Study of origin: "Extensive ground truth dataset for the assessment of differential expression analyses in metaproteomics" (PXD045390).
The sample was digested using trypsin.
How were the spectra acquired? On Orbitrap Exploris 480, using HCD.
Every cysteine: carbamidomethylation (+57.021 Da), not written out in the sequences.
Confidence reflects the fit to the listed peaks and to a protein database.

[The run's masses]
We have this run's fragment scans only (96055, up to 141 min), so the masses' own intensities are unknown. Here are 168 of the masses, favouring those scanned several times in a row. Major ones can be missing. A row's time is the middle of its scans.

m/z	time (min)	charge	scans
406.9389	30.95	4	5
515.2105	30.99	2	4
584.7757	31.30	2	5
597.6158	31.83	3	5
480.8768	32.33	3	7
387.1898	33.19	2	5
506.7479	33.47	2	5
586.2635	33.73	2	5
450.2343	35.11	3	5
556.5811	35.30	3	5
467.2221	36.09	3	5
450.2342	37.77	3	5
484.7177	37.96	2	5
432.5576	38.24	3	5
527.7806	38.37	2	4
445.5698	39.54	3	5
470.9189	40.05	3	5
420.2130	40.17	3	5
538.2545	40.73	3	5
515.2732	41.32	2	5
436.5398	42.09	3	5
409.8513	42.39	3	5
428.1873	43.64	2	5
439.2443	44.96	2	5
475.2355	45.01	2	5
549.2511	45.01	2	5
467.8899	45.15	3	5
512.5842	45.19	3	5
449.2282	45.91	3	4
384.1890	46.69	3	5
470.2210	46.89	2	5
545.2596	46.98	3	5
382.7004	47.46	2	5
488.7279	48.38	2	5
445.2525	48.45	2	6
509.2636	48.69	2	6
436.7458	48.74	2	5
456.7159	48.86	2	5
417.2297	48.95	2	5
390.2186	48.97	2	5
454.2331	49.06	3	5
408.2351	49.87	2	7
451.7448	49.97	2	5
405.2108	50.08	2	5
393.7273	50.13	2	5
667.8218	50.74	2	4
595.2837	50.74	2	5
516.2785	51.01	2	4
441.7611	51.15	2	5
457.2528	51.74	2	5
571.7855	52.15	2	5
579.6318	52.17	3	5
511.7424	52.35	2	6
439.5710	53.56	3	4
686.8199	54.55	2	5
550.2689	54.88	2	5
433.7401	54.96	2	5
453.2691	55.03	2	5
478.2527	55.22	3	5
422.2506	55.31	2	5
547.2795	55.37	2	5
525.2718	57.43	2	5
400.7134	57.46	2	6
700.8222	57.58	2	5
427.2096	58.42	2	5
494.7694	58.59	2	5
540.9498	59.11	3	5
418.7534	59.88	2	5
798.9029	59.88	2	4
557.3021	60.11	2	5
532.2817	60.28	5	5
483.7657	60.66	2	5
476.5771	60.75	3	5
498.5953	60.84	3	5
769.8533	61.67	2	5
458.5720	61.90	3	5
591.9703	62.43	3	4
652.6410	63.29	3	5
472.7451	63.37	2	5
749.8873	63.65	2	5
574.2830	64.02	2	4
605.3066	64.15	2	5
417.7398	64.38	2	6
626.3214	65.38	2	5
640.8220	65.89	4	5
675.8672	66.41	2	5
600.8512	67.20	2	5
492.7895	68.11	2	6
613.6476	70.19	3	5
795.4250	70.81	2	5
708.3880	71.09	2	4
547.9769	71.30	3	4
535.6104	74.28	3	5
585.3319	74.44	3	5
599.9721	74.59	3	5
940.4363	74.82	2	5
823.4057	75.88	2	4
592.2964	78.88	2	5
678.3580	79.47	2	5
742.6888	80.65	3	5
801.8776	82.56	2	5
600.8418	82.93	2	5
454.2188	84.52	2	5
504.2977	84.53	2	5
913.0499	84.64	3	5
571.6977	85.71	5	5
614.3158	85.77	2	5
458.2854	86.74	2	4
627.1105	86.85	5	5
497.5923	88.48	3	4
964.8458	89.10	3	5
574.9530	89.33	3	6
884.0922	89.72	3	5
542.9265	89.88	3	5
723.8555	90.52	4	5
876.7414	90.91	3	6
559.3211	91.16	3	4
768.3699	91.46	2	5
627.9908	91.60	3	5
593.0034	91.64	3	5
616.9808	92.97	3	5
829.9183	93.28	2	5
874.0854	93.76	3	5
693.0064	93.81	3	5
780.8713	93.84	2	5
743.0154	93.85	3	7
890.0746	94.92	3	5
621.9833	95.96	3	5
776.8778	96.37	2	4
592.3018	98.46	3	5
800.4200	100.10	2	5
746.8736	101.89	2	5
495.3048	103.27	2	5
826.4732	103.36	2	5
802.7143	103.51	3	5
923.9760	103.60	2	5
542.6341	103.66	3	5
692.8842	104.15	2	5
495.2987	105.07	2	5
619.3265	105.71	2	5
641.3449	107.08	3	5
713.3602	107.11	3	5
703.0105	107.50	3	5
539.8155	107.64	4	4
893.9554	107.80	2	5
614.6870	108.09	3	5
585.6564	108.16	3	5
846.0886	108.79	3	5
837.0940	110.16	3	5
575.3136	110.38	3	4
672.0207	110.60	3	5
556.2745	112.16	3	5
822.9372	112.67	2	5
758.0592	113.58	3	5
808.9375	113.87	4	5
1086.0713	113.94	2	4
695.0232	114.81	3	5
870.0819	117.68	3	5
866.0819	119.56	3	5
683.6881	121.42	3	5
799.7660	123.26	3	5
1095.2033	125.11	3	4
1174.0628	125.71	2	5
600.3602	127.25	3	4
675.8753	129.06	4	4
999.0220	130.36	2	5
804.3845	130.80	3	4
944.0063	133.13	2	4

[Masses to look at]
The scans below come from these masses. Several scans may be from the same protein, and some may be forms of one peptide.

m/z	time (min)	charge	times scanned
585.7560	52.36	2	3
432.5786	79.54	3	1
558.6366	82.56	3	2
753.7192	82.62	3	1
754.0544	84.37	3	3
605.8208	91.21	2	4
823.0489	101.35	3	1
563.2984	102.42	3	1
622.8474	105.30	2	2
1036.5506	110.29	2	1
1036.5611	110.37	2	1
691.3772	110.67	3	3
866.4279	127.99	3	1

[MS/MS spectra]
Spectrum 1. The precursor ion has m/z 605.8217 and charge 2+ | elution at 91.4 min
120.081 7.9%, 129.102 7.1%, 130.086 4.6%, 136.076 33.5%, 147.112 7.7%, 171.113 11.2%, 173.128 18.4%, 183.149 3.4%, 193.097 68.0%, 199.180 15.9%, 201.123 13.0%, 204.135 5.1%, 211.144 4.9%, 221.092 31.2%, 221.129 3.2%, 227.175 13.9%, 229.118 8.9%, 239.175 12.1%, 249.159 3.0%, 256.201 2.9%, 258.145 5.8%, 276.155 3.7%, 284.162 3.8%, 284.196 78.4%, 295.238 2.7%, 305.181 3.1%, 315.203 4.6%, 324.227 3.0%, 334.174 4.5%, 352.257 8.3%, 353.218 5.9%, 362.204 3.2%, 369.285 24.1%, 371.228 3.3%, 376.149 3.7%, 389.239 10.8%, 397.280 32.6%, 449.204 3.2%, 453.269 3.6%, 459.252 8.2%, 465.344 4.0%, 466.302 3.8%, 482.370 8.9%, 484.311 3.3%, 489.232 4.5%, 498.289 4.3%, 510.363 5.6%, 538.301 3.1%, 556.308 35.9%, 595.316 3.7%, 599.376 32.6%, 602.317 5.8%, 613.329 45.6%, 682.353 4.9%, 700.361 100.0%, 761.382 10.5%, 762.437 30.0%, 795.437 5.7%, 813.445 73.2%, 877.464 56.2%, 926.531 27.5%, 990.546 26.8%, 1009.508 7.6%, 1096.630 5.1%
Identified fragments: y1 at 147.112 | y2 at 276.155 | y3 at 389.239 | y5 at 599.376 | y6 at 762.437 | y7 at 877.464 | y8 at 990.546 | b2 at 221.092 | b3 at 334.174 | b4 at 449.204 | y1-H2O at 129.102 | y1-NH3 at 130.086 | y2-H2O at 258.145 | y3-H2O at 371.228 | y4-H2O at 484.311 | a2 at 193.097 | internal PIL at 324.227 | internal DYP at 376.149 | internal PILE at 453.269 | internal IDYP at 489.232 | Y immonium at 136.076
Best candidate: GYIDYPILEK
ID confidence: almost certain, 99%
Probable co-eluting peptide: LGLLLSGPPGTGK (2+, m/z 605.36): b2 at 171.113 | y2 at 204.135 | b3 at 284.196 | y3 at 305.181 | y4 at 362.204 | b4 at 397.280 | y5 at 459.252 | b5 at 510.363 | y6 at 556.308 | y7 at 613.329 | y8 at 700.361 | y9 at 813.445 | y10 at 926.531 | y12 at 1096.630

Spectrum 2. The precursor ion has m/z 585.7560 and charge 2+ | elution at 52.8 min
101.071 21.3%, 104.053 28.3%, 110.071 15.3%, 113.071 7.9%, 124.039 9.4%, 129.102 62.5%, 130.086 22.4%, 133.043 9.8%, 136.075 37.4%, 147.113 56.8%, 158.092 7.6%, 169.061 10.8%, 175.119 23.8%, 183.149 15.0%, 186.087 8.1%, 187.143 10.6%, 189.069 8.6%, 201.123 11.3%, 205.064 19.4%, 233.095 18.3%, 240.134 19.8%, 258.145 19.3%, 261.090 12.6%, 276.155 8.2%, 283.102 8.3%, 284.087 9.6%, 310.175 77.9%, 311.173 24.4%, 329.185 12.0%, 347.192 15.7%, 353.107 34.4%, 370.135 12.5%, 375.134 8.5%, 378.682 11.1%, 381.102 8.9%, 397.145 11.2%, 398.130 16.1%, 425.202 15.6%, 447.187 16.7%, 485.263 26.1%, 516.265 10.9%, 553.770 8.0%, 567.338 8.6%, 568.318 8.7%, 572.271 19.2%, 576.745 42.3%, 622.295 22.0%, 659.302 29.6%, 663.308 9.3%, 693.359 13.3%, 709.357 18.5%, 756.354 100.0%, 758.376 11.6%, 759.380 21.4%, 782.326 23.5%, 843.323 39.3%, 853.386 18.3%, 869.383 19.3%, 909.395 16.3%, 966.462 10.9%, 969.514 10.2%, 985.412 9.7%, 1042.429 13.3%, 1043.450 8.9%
Identified fragments: y1 at 147.113 | y2 at 310.175 | y3 at 425.202 | y4 at 572.271 | y5 at 659.302 | y6 at 756.354 | y6++ at 378.682 | b2 at 186.087 | y1-H2O at 129.102 | y1-NH3 at 130.086 | b2-NH3 at 169.061 | b3-H2O at 283.102 | b3-NH3 at 284.087 | b4-H2O at 397.145 | b4-NH3 at 398.130 | b8-H2O at 843.323 | a1 at 101.071 | a2 at 158.092 | precursor-H2O++ at 576.745 | internal PSFD at 447.187 | Y immonium at 136.075
Best candidate: QGDNPSFDYK
ID confidence: almost certain, 99%

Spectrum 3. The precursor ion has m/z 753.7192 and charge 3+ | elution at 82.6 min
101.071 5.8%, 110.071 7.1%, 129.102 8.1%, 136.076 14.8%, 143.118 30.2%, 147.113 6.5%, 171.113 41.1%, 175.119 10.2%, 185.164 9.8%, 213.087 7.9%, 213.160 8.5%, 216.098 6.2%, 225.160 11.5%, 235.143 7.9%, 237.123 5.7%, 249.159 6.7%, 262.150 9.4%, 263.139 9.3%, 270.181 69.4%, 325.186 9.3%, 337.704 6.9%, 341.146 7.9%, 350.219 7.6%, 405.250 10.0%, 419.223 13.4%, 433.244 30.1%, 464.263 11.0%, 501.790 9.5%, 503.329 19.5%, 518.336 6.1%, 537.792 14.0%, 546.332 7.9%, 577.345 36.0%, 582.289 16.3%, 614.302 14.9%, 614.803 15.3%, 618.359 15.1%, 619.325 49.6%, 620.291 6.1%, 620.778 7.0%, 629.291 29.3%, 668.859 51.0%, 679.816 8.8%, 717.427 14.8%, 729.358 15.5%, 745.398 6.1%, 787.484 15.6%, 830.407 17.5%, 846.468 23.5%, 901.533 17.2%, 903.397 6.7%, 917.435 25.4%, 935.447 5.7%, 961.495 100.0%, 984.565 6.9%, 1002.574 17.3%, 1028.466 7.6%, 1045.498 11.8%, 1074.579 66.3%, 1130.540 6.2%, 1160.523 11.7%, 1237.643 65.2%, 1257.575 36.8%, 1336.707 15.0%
Identified fragments: y1 at 147.113 | y5 at 419.223 | y6 at 582.289 | y7 at 729.358 | y8 at 830.407 | y9 at 917.435 | y10 at 1045.498 | y11 at 1160.523 | y12 at 1257.575 | y12++ at 629.291 | y13++ at 679.816 | b2 at 213.160 | b3 at 350.219 | b4 at 464.263 | b5 at 577.345 | b6++ at 337.704 | b7 at 787.484 | b8 at 901.533 | b9 at 1002.574 | b9++ at 501.790 | y1-H2O at 129.102 | y10-NH3 at 1028.466 | y12-H2O++ at 620.291 | y12-NH3++ at 620.778 | b9-H2O at 984.565 | a2 at 185.164 | internal GGT at 216.098 | internal NLP at 325.186 | internal PDQ at 341.146 | Q immonium at 101.071 | H immonium at 110.071 | Y immonium at 136.076
Best candidate: LVHNLPLNTPDQSTFYGGTGK
ID confidence: almost certain, 99%
Probable co-eluting peptide: GIVYIDEVDKISR (2+, m/z 753.91): b2 at 171.113 | y1 at 175.119 | y2 at 262.150 | b3 at 270.181 | b4 at 433.244 | y4 at 503.329 | b5 at 546.332 | y5 at 618.359 | y6 at 717.427 | y7 at 846.468 | y8 at 961.495 | y9 at 1074.579 | y10 at 1237.643 | y11 at 1336.707

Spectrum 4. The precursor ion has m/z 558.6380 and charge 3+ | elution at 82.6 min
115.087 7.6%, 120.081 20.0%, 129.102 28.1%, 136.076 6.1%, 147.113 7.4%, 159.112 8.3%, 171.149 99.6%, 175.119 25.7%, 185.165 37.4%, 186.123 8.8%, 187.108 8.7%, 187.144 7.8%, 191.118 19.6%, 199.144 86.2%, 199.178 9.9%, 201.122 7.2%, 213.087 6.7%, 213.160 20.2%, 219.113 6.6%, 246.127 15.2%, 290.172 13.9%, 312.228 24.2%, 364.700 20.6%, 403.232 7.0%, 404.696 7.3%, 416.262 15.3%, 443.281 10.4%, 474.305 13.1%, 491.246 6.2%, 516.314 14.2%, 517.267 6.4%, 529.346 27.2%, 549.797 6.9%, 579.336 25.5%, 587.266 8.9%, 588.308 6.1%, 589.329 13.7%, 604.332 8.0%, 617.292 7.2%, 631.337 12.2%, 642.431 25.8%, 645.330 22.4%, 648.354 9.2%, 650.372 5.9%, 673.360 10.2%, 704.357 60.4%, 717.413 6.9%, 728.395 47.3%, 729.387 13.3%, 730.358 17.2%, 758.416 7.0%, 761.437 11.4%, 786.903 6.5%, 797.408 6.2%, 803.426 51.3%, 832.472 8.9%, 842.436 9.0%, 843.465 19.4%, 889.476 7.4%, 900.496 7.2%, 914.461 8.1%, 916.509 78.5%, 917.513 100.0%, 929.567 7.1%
Identified fragments: y1 at 175.119 | y3 at 403.232 | y4 at 516.314 | y5 at 631.337 | y6 at 728.395 | y6++ at 364.700 | y7 at 842.436 | b2 at 219.113 | b6 at 648.354 | b7 at 761.437 | b8 at 832.472 | a2 at 191.118 | F immonium at 120.081
Best candidate: AFGKPFIANPDLVER
ID confidence: almost certain, 99%

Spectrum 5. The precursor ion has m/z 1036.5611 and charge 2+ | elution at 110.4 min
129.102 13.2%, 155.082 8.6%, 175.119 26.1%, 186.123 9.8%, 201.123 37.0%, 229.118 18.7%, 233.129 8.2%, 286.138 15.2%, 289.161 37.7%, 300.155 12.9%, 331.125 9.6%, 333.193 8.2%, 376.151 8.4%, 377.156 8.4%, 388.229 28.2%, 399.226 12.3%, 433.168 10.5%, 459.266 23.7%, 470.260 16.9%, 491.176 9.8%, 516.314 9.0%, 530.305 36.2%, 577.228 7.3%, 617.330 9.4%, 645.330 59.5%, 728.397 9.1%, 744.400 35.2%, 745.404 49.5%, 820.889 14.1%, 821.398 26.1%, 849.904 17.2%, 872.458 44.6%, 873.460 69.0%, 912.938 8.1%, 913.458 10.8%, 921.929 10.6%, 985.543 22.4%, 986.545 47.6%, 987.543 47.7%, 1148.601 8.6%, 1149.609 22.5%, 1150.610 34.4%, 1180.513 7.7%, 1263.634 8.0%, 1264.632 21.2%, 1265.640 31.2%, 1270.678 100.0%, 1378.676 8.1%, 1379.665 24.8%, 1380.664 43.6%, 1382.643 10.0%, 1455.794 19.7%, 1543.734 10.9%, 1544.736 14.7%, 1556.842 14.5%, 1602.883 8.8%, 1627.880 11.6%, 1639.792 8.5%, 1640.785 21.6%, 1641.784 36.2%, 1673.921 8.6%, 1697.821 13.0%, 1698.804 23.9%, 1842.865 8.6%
Relative to scan 4, this peptide measures about 398.22 Da heavier. Recurring here: that scan's y1, y4 and y6. Moved by the same mass: scan 4's b2 to 617.330 (b6 here).
Identified fragments: y1 at 175.119 | y4 at 516.314 | y6 at 728.397 | y11 at 1270.678 | y13 at 1455.794 | b3 at 300.155 | b4 at 399.226 | b5 at 470.260 | b6 at 617.330
Best candidate: ADLVAFGKPFIANPDLVER
ID confidence: almost certain, 99%

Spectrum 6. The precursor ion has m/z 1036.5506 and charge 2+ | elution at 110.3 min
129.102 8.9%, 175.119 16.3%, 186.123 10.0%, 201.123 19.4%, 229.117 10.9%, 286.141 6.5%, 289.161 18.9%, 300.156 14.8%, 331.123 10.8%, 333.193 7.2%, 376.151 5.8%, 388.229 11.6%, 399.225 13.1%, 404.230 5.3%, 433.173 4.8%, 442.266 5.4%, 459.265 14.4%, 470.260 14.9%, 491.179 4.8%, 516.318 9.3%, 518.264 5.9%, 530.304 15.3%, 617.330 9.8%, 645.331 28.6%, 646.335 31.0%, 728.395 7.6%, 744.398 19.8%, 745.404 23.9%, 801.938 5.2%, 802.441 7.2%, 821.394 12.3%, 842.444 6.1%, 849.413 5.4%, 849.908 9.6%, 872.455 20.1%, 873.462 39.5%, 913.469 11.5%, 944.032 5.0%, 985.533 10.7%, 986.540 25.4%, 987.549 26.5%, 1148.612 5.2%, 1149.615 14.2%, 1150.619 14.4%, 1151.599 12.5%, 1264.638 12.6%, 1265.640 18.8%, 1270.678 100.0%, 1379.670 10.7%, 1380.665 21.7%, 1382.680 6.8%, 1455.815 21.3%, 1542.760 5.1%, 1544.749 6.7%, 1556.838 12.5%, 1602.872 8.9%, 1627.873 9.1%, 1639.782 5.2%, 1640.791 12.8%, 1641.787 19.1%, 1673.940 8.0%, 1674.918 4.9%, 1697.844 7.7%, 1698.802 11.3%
The same precursor as scan 5 and at about the same time. Shared peaks include scan 5's b4, b5, b6, y1, y4, y6, y11 and y13.
Identified fragments: y1 at 175.119 | y4 at 516.318 | y6 at 728.395 | y7 at 842.444 | y8 at 913.469 | y11 at 1270.678 | y13 at 1455.815 | y14 at 1602.872 | y14++ at 801.938 | b3 at 300.156 | b4 at 399.225 | b5 at 470.260 | b6 at 617.330 | b8 at 802.441 | b15 at 1556.838 | a5 at 442.266 | internal FGK at 333.193 | internal AFGK at 404.230
Best candidate: ADLVAFGKPFIANPDLVER
ID confidence: highly likely, 90%

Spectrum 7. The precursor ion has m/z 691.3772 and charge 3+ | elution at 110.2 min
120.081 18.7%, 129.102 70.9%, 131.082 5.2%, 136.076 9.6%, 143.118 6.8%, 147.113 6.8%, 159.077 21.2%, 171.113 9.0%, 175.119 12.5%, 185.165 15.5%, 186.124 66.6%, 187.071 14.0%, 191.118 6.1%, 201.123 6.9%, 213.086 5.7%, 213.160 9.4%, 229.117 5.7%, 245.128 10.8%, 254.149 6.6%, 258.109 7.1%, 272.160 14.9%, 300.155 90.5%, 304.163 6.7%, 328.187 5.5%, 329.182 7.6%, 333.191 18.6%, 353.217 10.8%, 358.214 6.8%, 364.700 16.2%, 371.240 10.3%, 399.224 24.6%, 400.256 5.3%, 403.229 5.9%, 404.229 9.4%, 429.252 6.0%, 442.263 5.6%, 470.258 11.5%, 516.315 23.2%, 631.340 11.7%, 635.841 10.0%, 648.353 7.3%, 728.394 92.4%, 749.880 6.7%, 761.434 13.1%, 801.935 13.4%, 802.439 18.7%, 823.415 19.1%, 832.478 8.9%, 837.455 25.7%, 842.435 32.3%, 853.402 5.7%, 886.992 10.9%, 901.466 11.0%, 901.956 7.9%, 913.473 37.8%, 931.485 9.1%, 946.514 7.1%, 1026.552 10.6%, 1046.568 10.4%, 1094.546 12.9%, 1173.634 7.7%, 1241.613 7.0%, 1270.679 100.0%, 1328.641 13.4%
Same neutral mass as scan 5, in a different charge state and at about the same time. The peaks in common include scan 5's b3, b4, b5, y1, y4, y6 and y11.
Identified fragments: y1 at 175.119 | y2 at 304.163 | y3 at 403.229 | y4 at 516.315 | y5 at 631.340 | y6 at 728.394 | y6++ at 364.700 | y7 at 842.435 | y8 at 913.473 | y9 at 1026.552 | y10 at 1173.634 | y11 at 1270.679 | y11++ at 635.841 | y14++ at 801.935 | y15++ at 837.455 | y16++ at 886.992 | b2 at 187.071 | b3 at 300.155 | b4 at 399.224 | b5 at 470.258 | b8 at 802.439 | b10 at 1046.568 | a2 at 159.077 | a3 at 272.160 | a5 at 442.263 | internal VA-CO at 143.118 | internal VA at 171.113 | internal LV-CO at 185.165 | internal GK at 186.124 | internal DL-CO at 201.123 | internal PD at 213.086 | internal LV at 213.160 | internal DL at 229.117 | internal PF at 245.128 | internal DLV at 328.187 | internal FGK at 333.191 | internal PFI at 358.214 | internal AFGK at 404.229 | internal PFIA at 429.252 | F immonium at 120.081
Best candidate: ADLVAFGKPFIANPDLVER
ID confidence: almost certain, 99%
Probable co-eluting peptide: TGLGVFGLSFYENNADKLK (3+, m/z 691.69): y1 at 147.113 | b4 at 329.182 | y8 at 931.485 | y9 at 1094.546 | y10 at 1241.613 | y11 at 1328.641

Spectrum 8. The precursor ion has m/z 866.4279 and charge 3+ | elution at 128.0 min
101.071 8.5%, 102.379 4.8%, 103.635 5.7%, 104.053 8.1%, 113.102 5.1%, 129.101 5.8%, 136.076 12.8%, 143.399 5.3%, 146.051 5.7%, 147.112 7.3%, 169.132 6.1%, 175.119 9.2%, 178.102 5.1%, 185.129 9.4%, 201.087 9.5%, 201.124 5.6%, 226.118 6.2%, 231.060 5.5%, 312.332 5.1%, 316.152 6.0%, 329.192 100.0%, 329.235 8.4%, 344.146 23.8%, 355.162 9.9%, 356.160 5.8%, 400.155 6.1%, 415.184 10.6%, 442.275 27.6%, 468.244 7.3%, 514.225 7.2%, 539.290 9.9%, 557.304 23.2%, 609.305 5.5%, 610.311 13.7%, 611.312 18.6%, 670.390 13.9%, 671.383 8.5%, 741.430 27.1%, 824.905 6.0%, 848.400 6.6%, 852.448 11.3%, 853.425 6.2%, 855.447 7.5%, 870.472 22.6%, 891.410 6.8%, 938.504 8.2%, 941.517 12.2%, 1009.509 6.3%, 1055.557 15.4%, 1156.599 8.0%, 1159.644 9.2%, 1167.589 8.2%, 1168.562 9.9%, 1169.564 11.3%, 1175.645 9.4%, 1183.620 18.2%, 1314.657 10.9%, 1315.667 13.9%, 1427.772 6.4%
Identified fragments: y1 at 175.119 | y3 at 329.192 | y4 at 442.275 | y5 at 557.304 | y6 at 670.390 | y7 at 741.430 | y8 at 870.472 | y9 at 941.517 | y10 at 1055.557 | y11 at 1183.620 | y12 at 1314.657 | b2 at 231.060 | b3 at 344.146 | b4 at 415.184 | b12 at 1168.562 | y5-H2O at 539.290 | y8-H2O at 852.448 | y8-NH3 at 853.425 | a3 at 316.152 | internal IA at 185.129 | internal AE at 201.087 | internal PQ at 226.118 | internal PQE at 355.162 | internal PQEL at 468.244 | Q immonium at 101.071 | M immonium at 104.053 | b12 isotope at 1169.564 | y12 isotope at 1315.667
Best candidate: DDIAGSPQELAALMQNAEALDIPGR with an M+2 precursor
ID confidence: highly likely, 95%

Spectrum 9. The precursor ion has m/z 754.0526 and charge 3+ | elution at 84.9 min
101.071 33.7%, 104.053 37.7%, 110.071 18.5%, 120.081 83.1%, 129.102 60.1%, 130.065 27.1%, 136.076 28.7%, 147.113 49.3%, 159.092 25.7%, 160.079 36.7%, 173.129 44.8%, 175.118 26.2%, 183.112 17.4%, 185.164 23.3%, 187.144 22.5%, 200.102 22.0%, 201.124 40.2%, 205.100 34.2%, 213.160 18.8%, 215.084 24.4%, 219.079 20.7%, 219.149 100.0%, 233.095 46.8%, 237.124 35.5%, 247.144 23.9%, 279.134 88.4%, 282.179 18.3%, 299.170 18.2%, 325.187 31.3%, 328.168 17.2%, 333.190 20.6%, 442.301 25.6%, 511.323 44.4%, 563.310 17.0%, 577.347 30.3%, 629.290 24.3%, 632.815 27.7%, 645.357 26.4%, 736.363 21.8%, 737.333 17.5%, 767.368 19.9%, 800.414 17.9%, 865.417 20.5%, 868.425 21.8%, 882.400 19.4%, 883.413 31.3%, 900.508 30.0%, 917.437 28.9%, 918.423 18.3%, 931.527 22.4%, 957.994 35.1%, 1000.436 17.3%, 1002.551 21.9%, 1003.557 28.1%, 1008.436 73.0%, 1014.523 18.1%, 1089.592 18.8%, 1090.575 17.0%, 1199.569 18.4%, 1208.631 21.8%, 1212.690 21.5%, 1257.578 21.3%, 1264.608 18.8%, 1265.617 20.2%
Identified fragments: y1 at 147.113 | y9 at 917.437 | y12 at 1257.578 | y12++ at 629.290 | y14++ at 737.333 | b2 at 213.160 | b5 at 577.347 | b9 at 1003.557 | y1-H2O at 129.102 | a2 at 185.164 | Q immonium at 101.071 | H immonium at 110.071 | F immonium at 120.081 | Y immonium at 136.076
Best candidate: LVHNLPLN[Deamidated]TPDQSTFYGGTGK
ID confidence: less likely, 20%
Lower-ranked matches: LVHNLPLNTPDQSTFYGGTGK with an M+1 precursor, less likely, 20%; anything else, about even, 60%
The 1 Da shift has two readings: isotope or deamidation.

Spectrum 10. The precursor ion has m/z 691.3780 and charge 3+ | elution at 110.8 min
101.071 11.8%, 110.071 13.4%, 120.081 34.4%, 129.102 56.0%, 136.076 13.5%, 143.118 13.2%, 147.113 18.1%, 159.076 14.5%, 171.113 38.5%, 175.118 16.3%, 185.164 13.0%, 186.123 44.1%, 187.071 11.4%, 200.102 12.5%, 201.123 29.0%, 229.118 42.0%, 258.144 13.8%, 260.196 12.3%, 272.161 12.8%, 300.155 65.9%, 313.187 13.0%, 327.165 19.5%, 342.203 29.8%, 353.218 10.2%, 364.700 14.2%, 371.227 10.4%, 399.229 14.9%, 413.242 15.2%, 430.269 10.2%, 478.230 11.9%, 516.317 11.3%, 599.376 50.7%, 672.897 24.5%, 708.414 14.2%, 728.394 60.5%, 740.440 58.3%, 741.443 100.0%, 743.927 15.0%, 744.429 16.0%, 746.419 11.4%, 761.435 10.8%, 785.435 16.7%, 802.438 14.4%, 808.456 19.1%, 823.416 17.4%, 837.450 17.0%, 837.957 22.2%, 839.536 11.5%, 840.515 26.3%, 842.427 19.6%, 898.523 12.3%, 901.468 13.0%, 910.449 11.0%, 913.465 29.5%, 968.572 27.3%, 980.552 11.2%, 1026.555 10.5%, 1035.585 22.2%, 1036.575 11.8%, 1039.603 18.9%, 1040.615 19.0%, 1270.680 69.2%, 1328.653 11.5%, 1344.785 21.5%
The same precursor as scan 7. Shared peaks include that scan's y4, y6, y6++, y7, y8, y9, y11 and y15++.
Identified fragments: y1 at 175.118 | y4 at 516.317 | y6 at 728.394 | y6++ at 364.700 | y7 at 842.427 | y8 at 913.465 | y9 at 1026.555 | y11 at 1270.680 | y15++ at 837.450 | b2 at 187.071 | b3 at 300.155 | b4 at 399.229 | b8 at 802.438 | a2 at 159.076 | a3 at 272.161 | a4 at 371.227 | internal LVE at 342.203 | F immonium at 120.081 | y15++ isotope at 837.957
Best candidate: ADLVAFGKPFIANPDLVER
ID confidence: almost certain, 99%
Probable co-eluting peptide: IGSSLEAAPLVHIADPELLK (3+, m/z 691.72): y1 at 147.113 | b2 at 171.113 | b3 at 258.144 | y2 at 260.196 | y5 at 599.376 | y7 at 785.435 | y8 at 898.523 | y9 at 1035.585 | y12 at 1344.785

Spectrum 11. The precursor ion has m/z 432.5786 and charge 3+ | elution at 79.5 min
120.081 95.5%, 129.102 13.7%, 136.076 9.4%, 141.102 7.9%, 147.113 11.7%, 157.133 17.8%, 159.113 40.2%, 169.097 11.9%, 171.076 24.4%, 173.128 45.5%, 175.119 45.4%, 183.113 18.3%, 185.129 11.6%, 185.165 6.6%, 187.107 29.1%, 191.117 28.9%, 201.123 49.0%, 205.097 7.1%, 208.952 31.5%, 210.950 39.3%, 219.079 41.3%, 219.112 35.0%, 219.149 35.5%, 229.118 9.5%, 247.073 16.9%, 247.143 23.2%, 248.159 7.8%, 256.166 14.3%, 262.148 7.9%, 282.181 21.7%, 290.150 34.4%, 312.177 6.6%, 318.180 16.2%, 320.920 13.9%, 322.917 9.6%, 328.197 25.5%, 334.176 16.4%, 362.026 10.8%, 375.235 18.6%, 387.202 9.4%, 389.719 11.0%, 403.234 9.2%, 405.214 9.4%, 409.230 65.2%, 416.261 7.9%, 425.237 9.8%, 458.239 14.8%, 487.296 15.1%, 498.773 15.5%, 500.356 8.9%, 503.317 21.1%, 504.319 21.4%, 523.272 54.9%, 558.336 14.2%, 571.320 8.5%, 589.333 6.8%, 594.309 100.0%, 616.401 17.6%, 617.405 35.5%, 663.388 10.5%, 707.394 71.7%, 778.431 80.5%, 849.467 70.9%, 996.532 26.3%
Identified fragments: y1 at 175.119 | y2 at 312.177 | y3 at 409.230 | y4 at 523.272 | y5 at 594.309 | y6 at 707.394 | y7 at 778.431 | y7++ at 389.719 | y8 at 849.467 | y8++ at 425.237 | y9 at 996.532 | y9++ at 498.773 | b2 at 201.123 | b6 at 589.333 | b2-H2O at 183.113 | b3-H2O at 282.181 | b6-H2O at 571.320 | a2 at 173.128 | internal AL-CO at 157.133 | internal SV-CO at 159.113 | internal SV-H2O at 169.097 | internal AL at 185.129 | internal SV at 187.107 | internal FA-CO at 191.117 | internal FA at 219.112 | internal VF-CO at 219.149 | internal VF at 247.143 | internal AAL at 256.166 | internal FAA at 290.150 | internal VFA at 318.180 | internal SVF at 334.176 | internal FAAL at 403.234 | internal SVFA at 405.214 | F immonium at 120.081
Best candidate: ISVFAALANPHR
ID confidence: almost certain, 99%

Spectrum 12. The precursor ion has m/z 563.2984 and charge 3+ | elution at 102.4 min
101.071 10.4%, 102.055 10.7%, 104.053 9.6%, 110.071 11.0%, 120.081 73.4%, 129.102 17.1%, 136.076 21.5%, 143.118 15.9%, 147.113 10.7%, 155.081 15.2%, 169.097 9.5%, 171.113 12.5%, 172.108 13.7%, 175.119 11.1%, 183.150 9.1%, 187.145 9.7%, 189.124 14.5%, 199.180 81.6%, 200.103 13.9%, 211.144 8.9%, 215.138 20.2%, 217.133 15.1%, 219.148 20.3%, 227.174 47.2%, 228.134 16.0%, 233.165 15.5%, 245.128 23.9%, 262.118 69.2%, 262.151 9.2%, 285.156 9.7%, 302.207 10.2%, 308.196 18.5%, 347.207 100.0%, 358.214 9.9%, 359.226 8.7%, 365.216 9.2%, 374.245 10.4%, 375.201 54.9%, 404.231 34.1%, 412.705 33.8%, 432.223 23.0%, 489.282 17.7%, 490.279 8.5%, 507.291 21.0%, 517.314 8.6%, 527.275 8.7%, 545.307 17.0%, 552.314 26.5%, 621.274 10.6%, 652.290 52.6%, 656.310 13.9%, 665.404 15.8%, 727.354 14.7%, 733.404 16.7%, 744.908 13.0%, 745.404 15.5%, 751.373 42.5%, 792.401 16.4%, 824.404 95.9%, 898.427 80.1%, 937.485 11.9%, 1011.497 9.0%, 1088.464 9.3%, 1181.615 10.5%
Identified fragments: y1 at 147.113 | y4 at 527.275 | y5 at 656.310 | y6 at 727.354 | y7 at 824.404 | y7++ at 412.705 | y8 at 937.485 | y10 at 1181.615 | y13++ at 744.908 | b2 at 200.103 | b5 at 507.291 | y1-H2O at 129.102 | b5-H2O at 489.282 | b7-H2O at 733.404 | a1 at 101.071 | a2 at 172.108 | internal PPL at 308.196 | internal LPF at 358.214 | internal PPLPF at 552.314 | internal PAEWH at 621.274 | internal PPLPFL at 665.404 | E immonium at 102.055 | H immonium at 110.071 | F immonium at 120.081 | y13++ isotope at 745.404
Best candidate: QAPPLPFLPAEWHGK
ID confidence: highly likely, 90%
Probable co-eluting peptide: LLFVGDDFAK (2+, m/z 562.80): b2 at 227.174 | y3 at 365.216 | b3 at 374.245 | y6 at 652.290 | y8 at 898.427

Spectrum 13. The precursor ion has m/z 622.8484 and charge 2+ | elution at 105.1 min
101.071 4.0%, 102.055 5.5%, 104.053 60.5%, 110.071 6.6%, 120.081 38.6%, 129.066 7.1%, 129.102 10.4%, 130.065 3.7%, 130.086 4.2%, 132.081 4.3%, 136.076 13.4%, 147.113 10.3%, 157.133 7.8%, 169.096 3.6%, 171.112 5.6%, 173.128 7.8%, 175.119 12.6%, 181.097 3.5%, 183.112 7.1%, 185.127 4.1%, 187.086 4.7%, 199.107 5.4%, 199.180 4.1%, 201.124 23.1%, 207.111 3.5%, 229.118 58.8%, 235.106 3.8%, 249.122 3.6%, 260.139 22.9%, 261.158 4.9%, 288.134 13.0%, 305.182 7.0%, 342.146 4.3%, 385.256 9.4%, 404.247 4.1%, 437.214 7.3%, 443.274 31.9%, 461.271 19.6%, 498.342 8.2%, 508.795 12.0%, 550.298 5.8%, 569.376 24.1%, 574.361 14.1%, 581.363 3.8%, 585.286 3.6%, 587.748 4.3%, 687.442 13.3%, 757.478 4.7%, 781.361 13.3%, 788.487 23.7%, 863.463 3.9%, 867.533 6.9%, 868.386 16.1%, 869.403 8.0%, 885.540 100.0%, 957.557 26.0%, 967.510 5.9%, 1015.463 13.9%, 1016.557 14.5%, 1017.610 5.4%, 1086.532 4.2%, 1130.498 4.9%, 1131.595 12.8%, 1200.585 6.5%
Identified fragments: y1 at 147.113 | y3 at 305.182 | y4 at 404.247 | y5 at 461.271 | y6 at 574.361 | y7 at 687.442 | y8 at 788.487 | y9 at 885.540 | y9++ at 443.274 | y10++ at 508.795 | b2 at 229.118 | y1-H2O at 129.102 | y1-NH3 at 130.086 | y9-H2O at 867.533 | b3-H2O at 342.146 | a2 at 201.124 | internal IG at 171.112 | internal PT-H2O at 181.097 | internal PT at 199.107 | internal PTLIGV at 581.363 | M immonium at 104.053
Best candidate: LDMPTLIGVGTK
ID confidence: almost certain, 99%
Probable co-eluting peptide: LLDHLTTYENVALPLR (3+, m/z 623.35): y1 at 175.119 | y3 at 385.256 | y4 at 498.342 | y5 at 569.376 | b10 at 1200.585

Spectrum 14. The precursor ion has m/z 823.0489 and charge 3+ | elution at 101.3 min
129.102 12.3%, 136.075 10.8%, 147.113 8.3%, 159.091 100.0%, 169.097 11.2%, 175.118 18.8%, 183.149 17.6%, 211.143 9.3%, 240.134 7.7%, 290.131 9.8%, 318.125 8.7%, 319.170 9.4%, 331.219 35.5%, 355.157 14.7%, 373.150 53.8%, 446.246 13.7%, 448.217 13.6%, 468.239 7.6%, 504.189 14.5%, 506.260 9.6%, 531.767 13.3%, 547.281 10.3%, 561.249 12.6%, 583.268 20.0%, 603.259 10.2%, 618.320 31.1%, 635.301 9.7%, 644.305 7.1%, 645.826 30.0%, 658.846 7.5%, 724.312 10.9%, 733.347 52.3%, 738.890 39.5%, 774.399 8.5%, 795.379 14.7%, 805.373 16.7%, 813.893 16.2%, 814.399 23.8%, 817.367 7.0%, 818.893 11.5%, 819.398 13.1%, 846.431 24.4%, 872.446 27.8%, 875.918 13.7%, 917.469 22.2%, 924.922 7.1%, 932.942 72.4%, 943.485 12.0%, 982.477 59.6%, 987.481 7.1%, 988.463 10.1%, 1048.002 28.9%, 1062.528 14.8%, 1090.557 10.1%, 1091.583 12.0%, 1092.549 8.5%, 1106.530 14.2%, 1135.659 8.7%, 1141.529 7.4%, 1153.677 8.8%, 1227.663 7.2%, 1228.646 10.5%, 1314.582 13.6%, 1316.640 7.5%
Identified fragments: y1 at 175.118 | y3 at 319.170 | y4 at 448.217 | y5 at 547.281 | y6 at 618.320 | y7 at 733.347 | y8 at 846.431 | y9 at 917.469 | y15++ at 818.893 | y16++ at 875.918 | y17++ at 932.942 | y18++ at 982.477 | y19++ at 1048.002 | b3 at 373.150 | b4 at 504.189 | b5 at 603.259 | precursor-NH3+++ at 817.367 | internal WM-CO at 290.131 | internal WM at 318.125 | Y immonium at 136.075 | W immonium at 159.091 | y15++ isotope at 819.398
Best candidate: ADWMVNNGYDRDLAIDAVESGR
ID confidence: almost certain, 99%

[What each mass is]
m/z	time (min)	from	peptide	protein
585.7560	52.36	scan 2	QGDNPSFDYK	Glycerol trinitrate reductase (Q1MDQ7)
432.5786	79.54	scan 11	ISVFAALANPHR	Hydrolase (Q1MH67)
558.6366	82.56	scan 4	AFGKPFIANPDLVER	Glycerol trinitrate reductase (Q1MDQ7)
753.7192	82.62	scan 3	LVHNLPLNTPDQSTFYGGTGK	Glycerol trinitrate reductase (Q1MDQ7)
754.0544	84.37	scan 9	LVHNLPLN[Deamidated]TPDQSTFYGGTGK (only a guess)	Glycerol trinitrate reductase (Q1MDQ7), if the peptide is right
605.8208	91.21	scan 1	GYIDYPILEK	Glycerol trinitrate reductase (Q1MDQ7)
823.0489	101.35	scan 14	ADWMVNNGYDRDLAIDAVESGR	Glycerol trinitrate reductase (Q1MDQ7)
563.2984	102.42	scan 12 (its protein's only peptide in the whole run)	QAPPLPFLPAEWHGK	Oxidoreductase (Q1MFW6) (rests on one peptide)
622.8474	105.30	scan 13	LDMPTLIGVGTK	Hydrolase (Q1MH67)
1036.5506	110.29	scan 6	ADLVAFGKPFIANPDLVER	Glycerol trinitrate reductase (Q1MDQ7)
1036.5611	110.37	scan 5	ADLVAFGKPFIANPDLVER	Glycerol trinitrate reductase (Q1MDQ7)
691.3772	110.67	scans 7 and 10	ADLVAFGKPFIANPDLVER	Glycerol trinitrate reductase (Q1MDQ7)
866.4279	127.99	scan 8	DDIAGSPQELAALMQNAEALDIPGR with an M+2 precursor	Hydrolase (Q1MH67)

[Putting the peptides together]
- Scans 1, 2, 3, 4, 5, 6, 7, 10 and 14: 6 peptides of Glycerol trinitrate reductase (RL3432, Q1MDQ7, Rhizobium johnstonii). These scans cover residues 279-288 and 301-372 of its 374 residues. Scan 9 may belong here too.
- Scans 8, 11 and 13: 3 peptides of Hydrolase (RL2208, Q1MH67, Rhizobium johnstonii). These scans cover residues 113-124 and 200-236 of its 261 residues.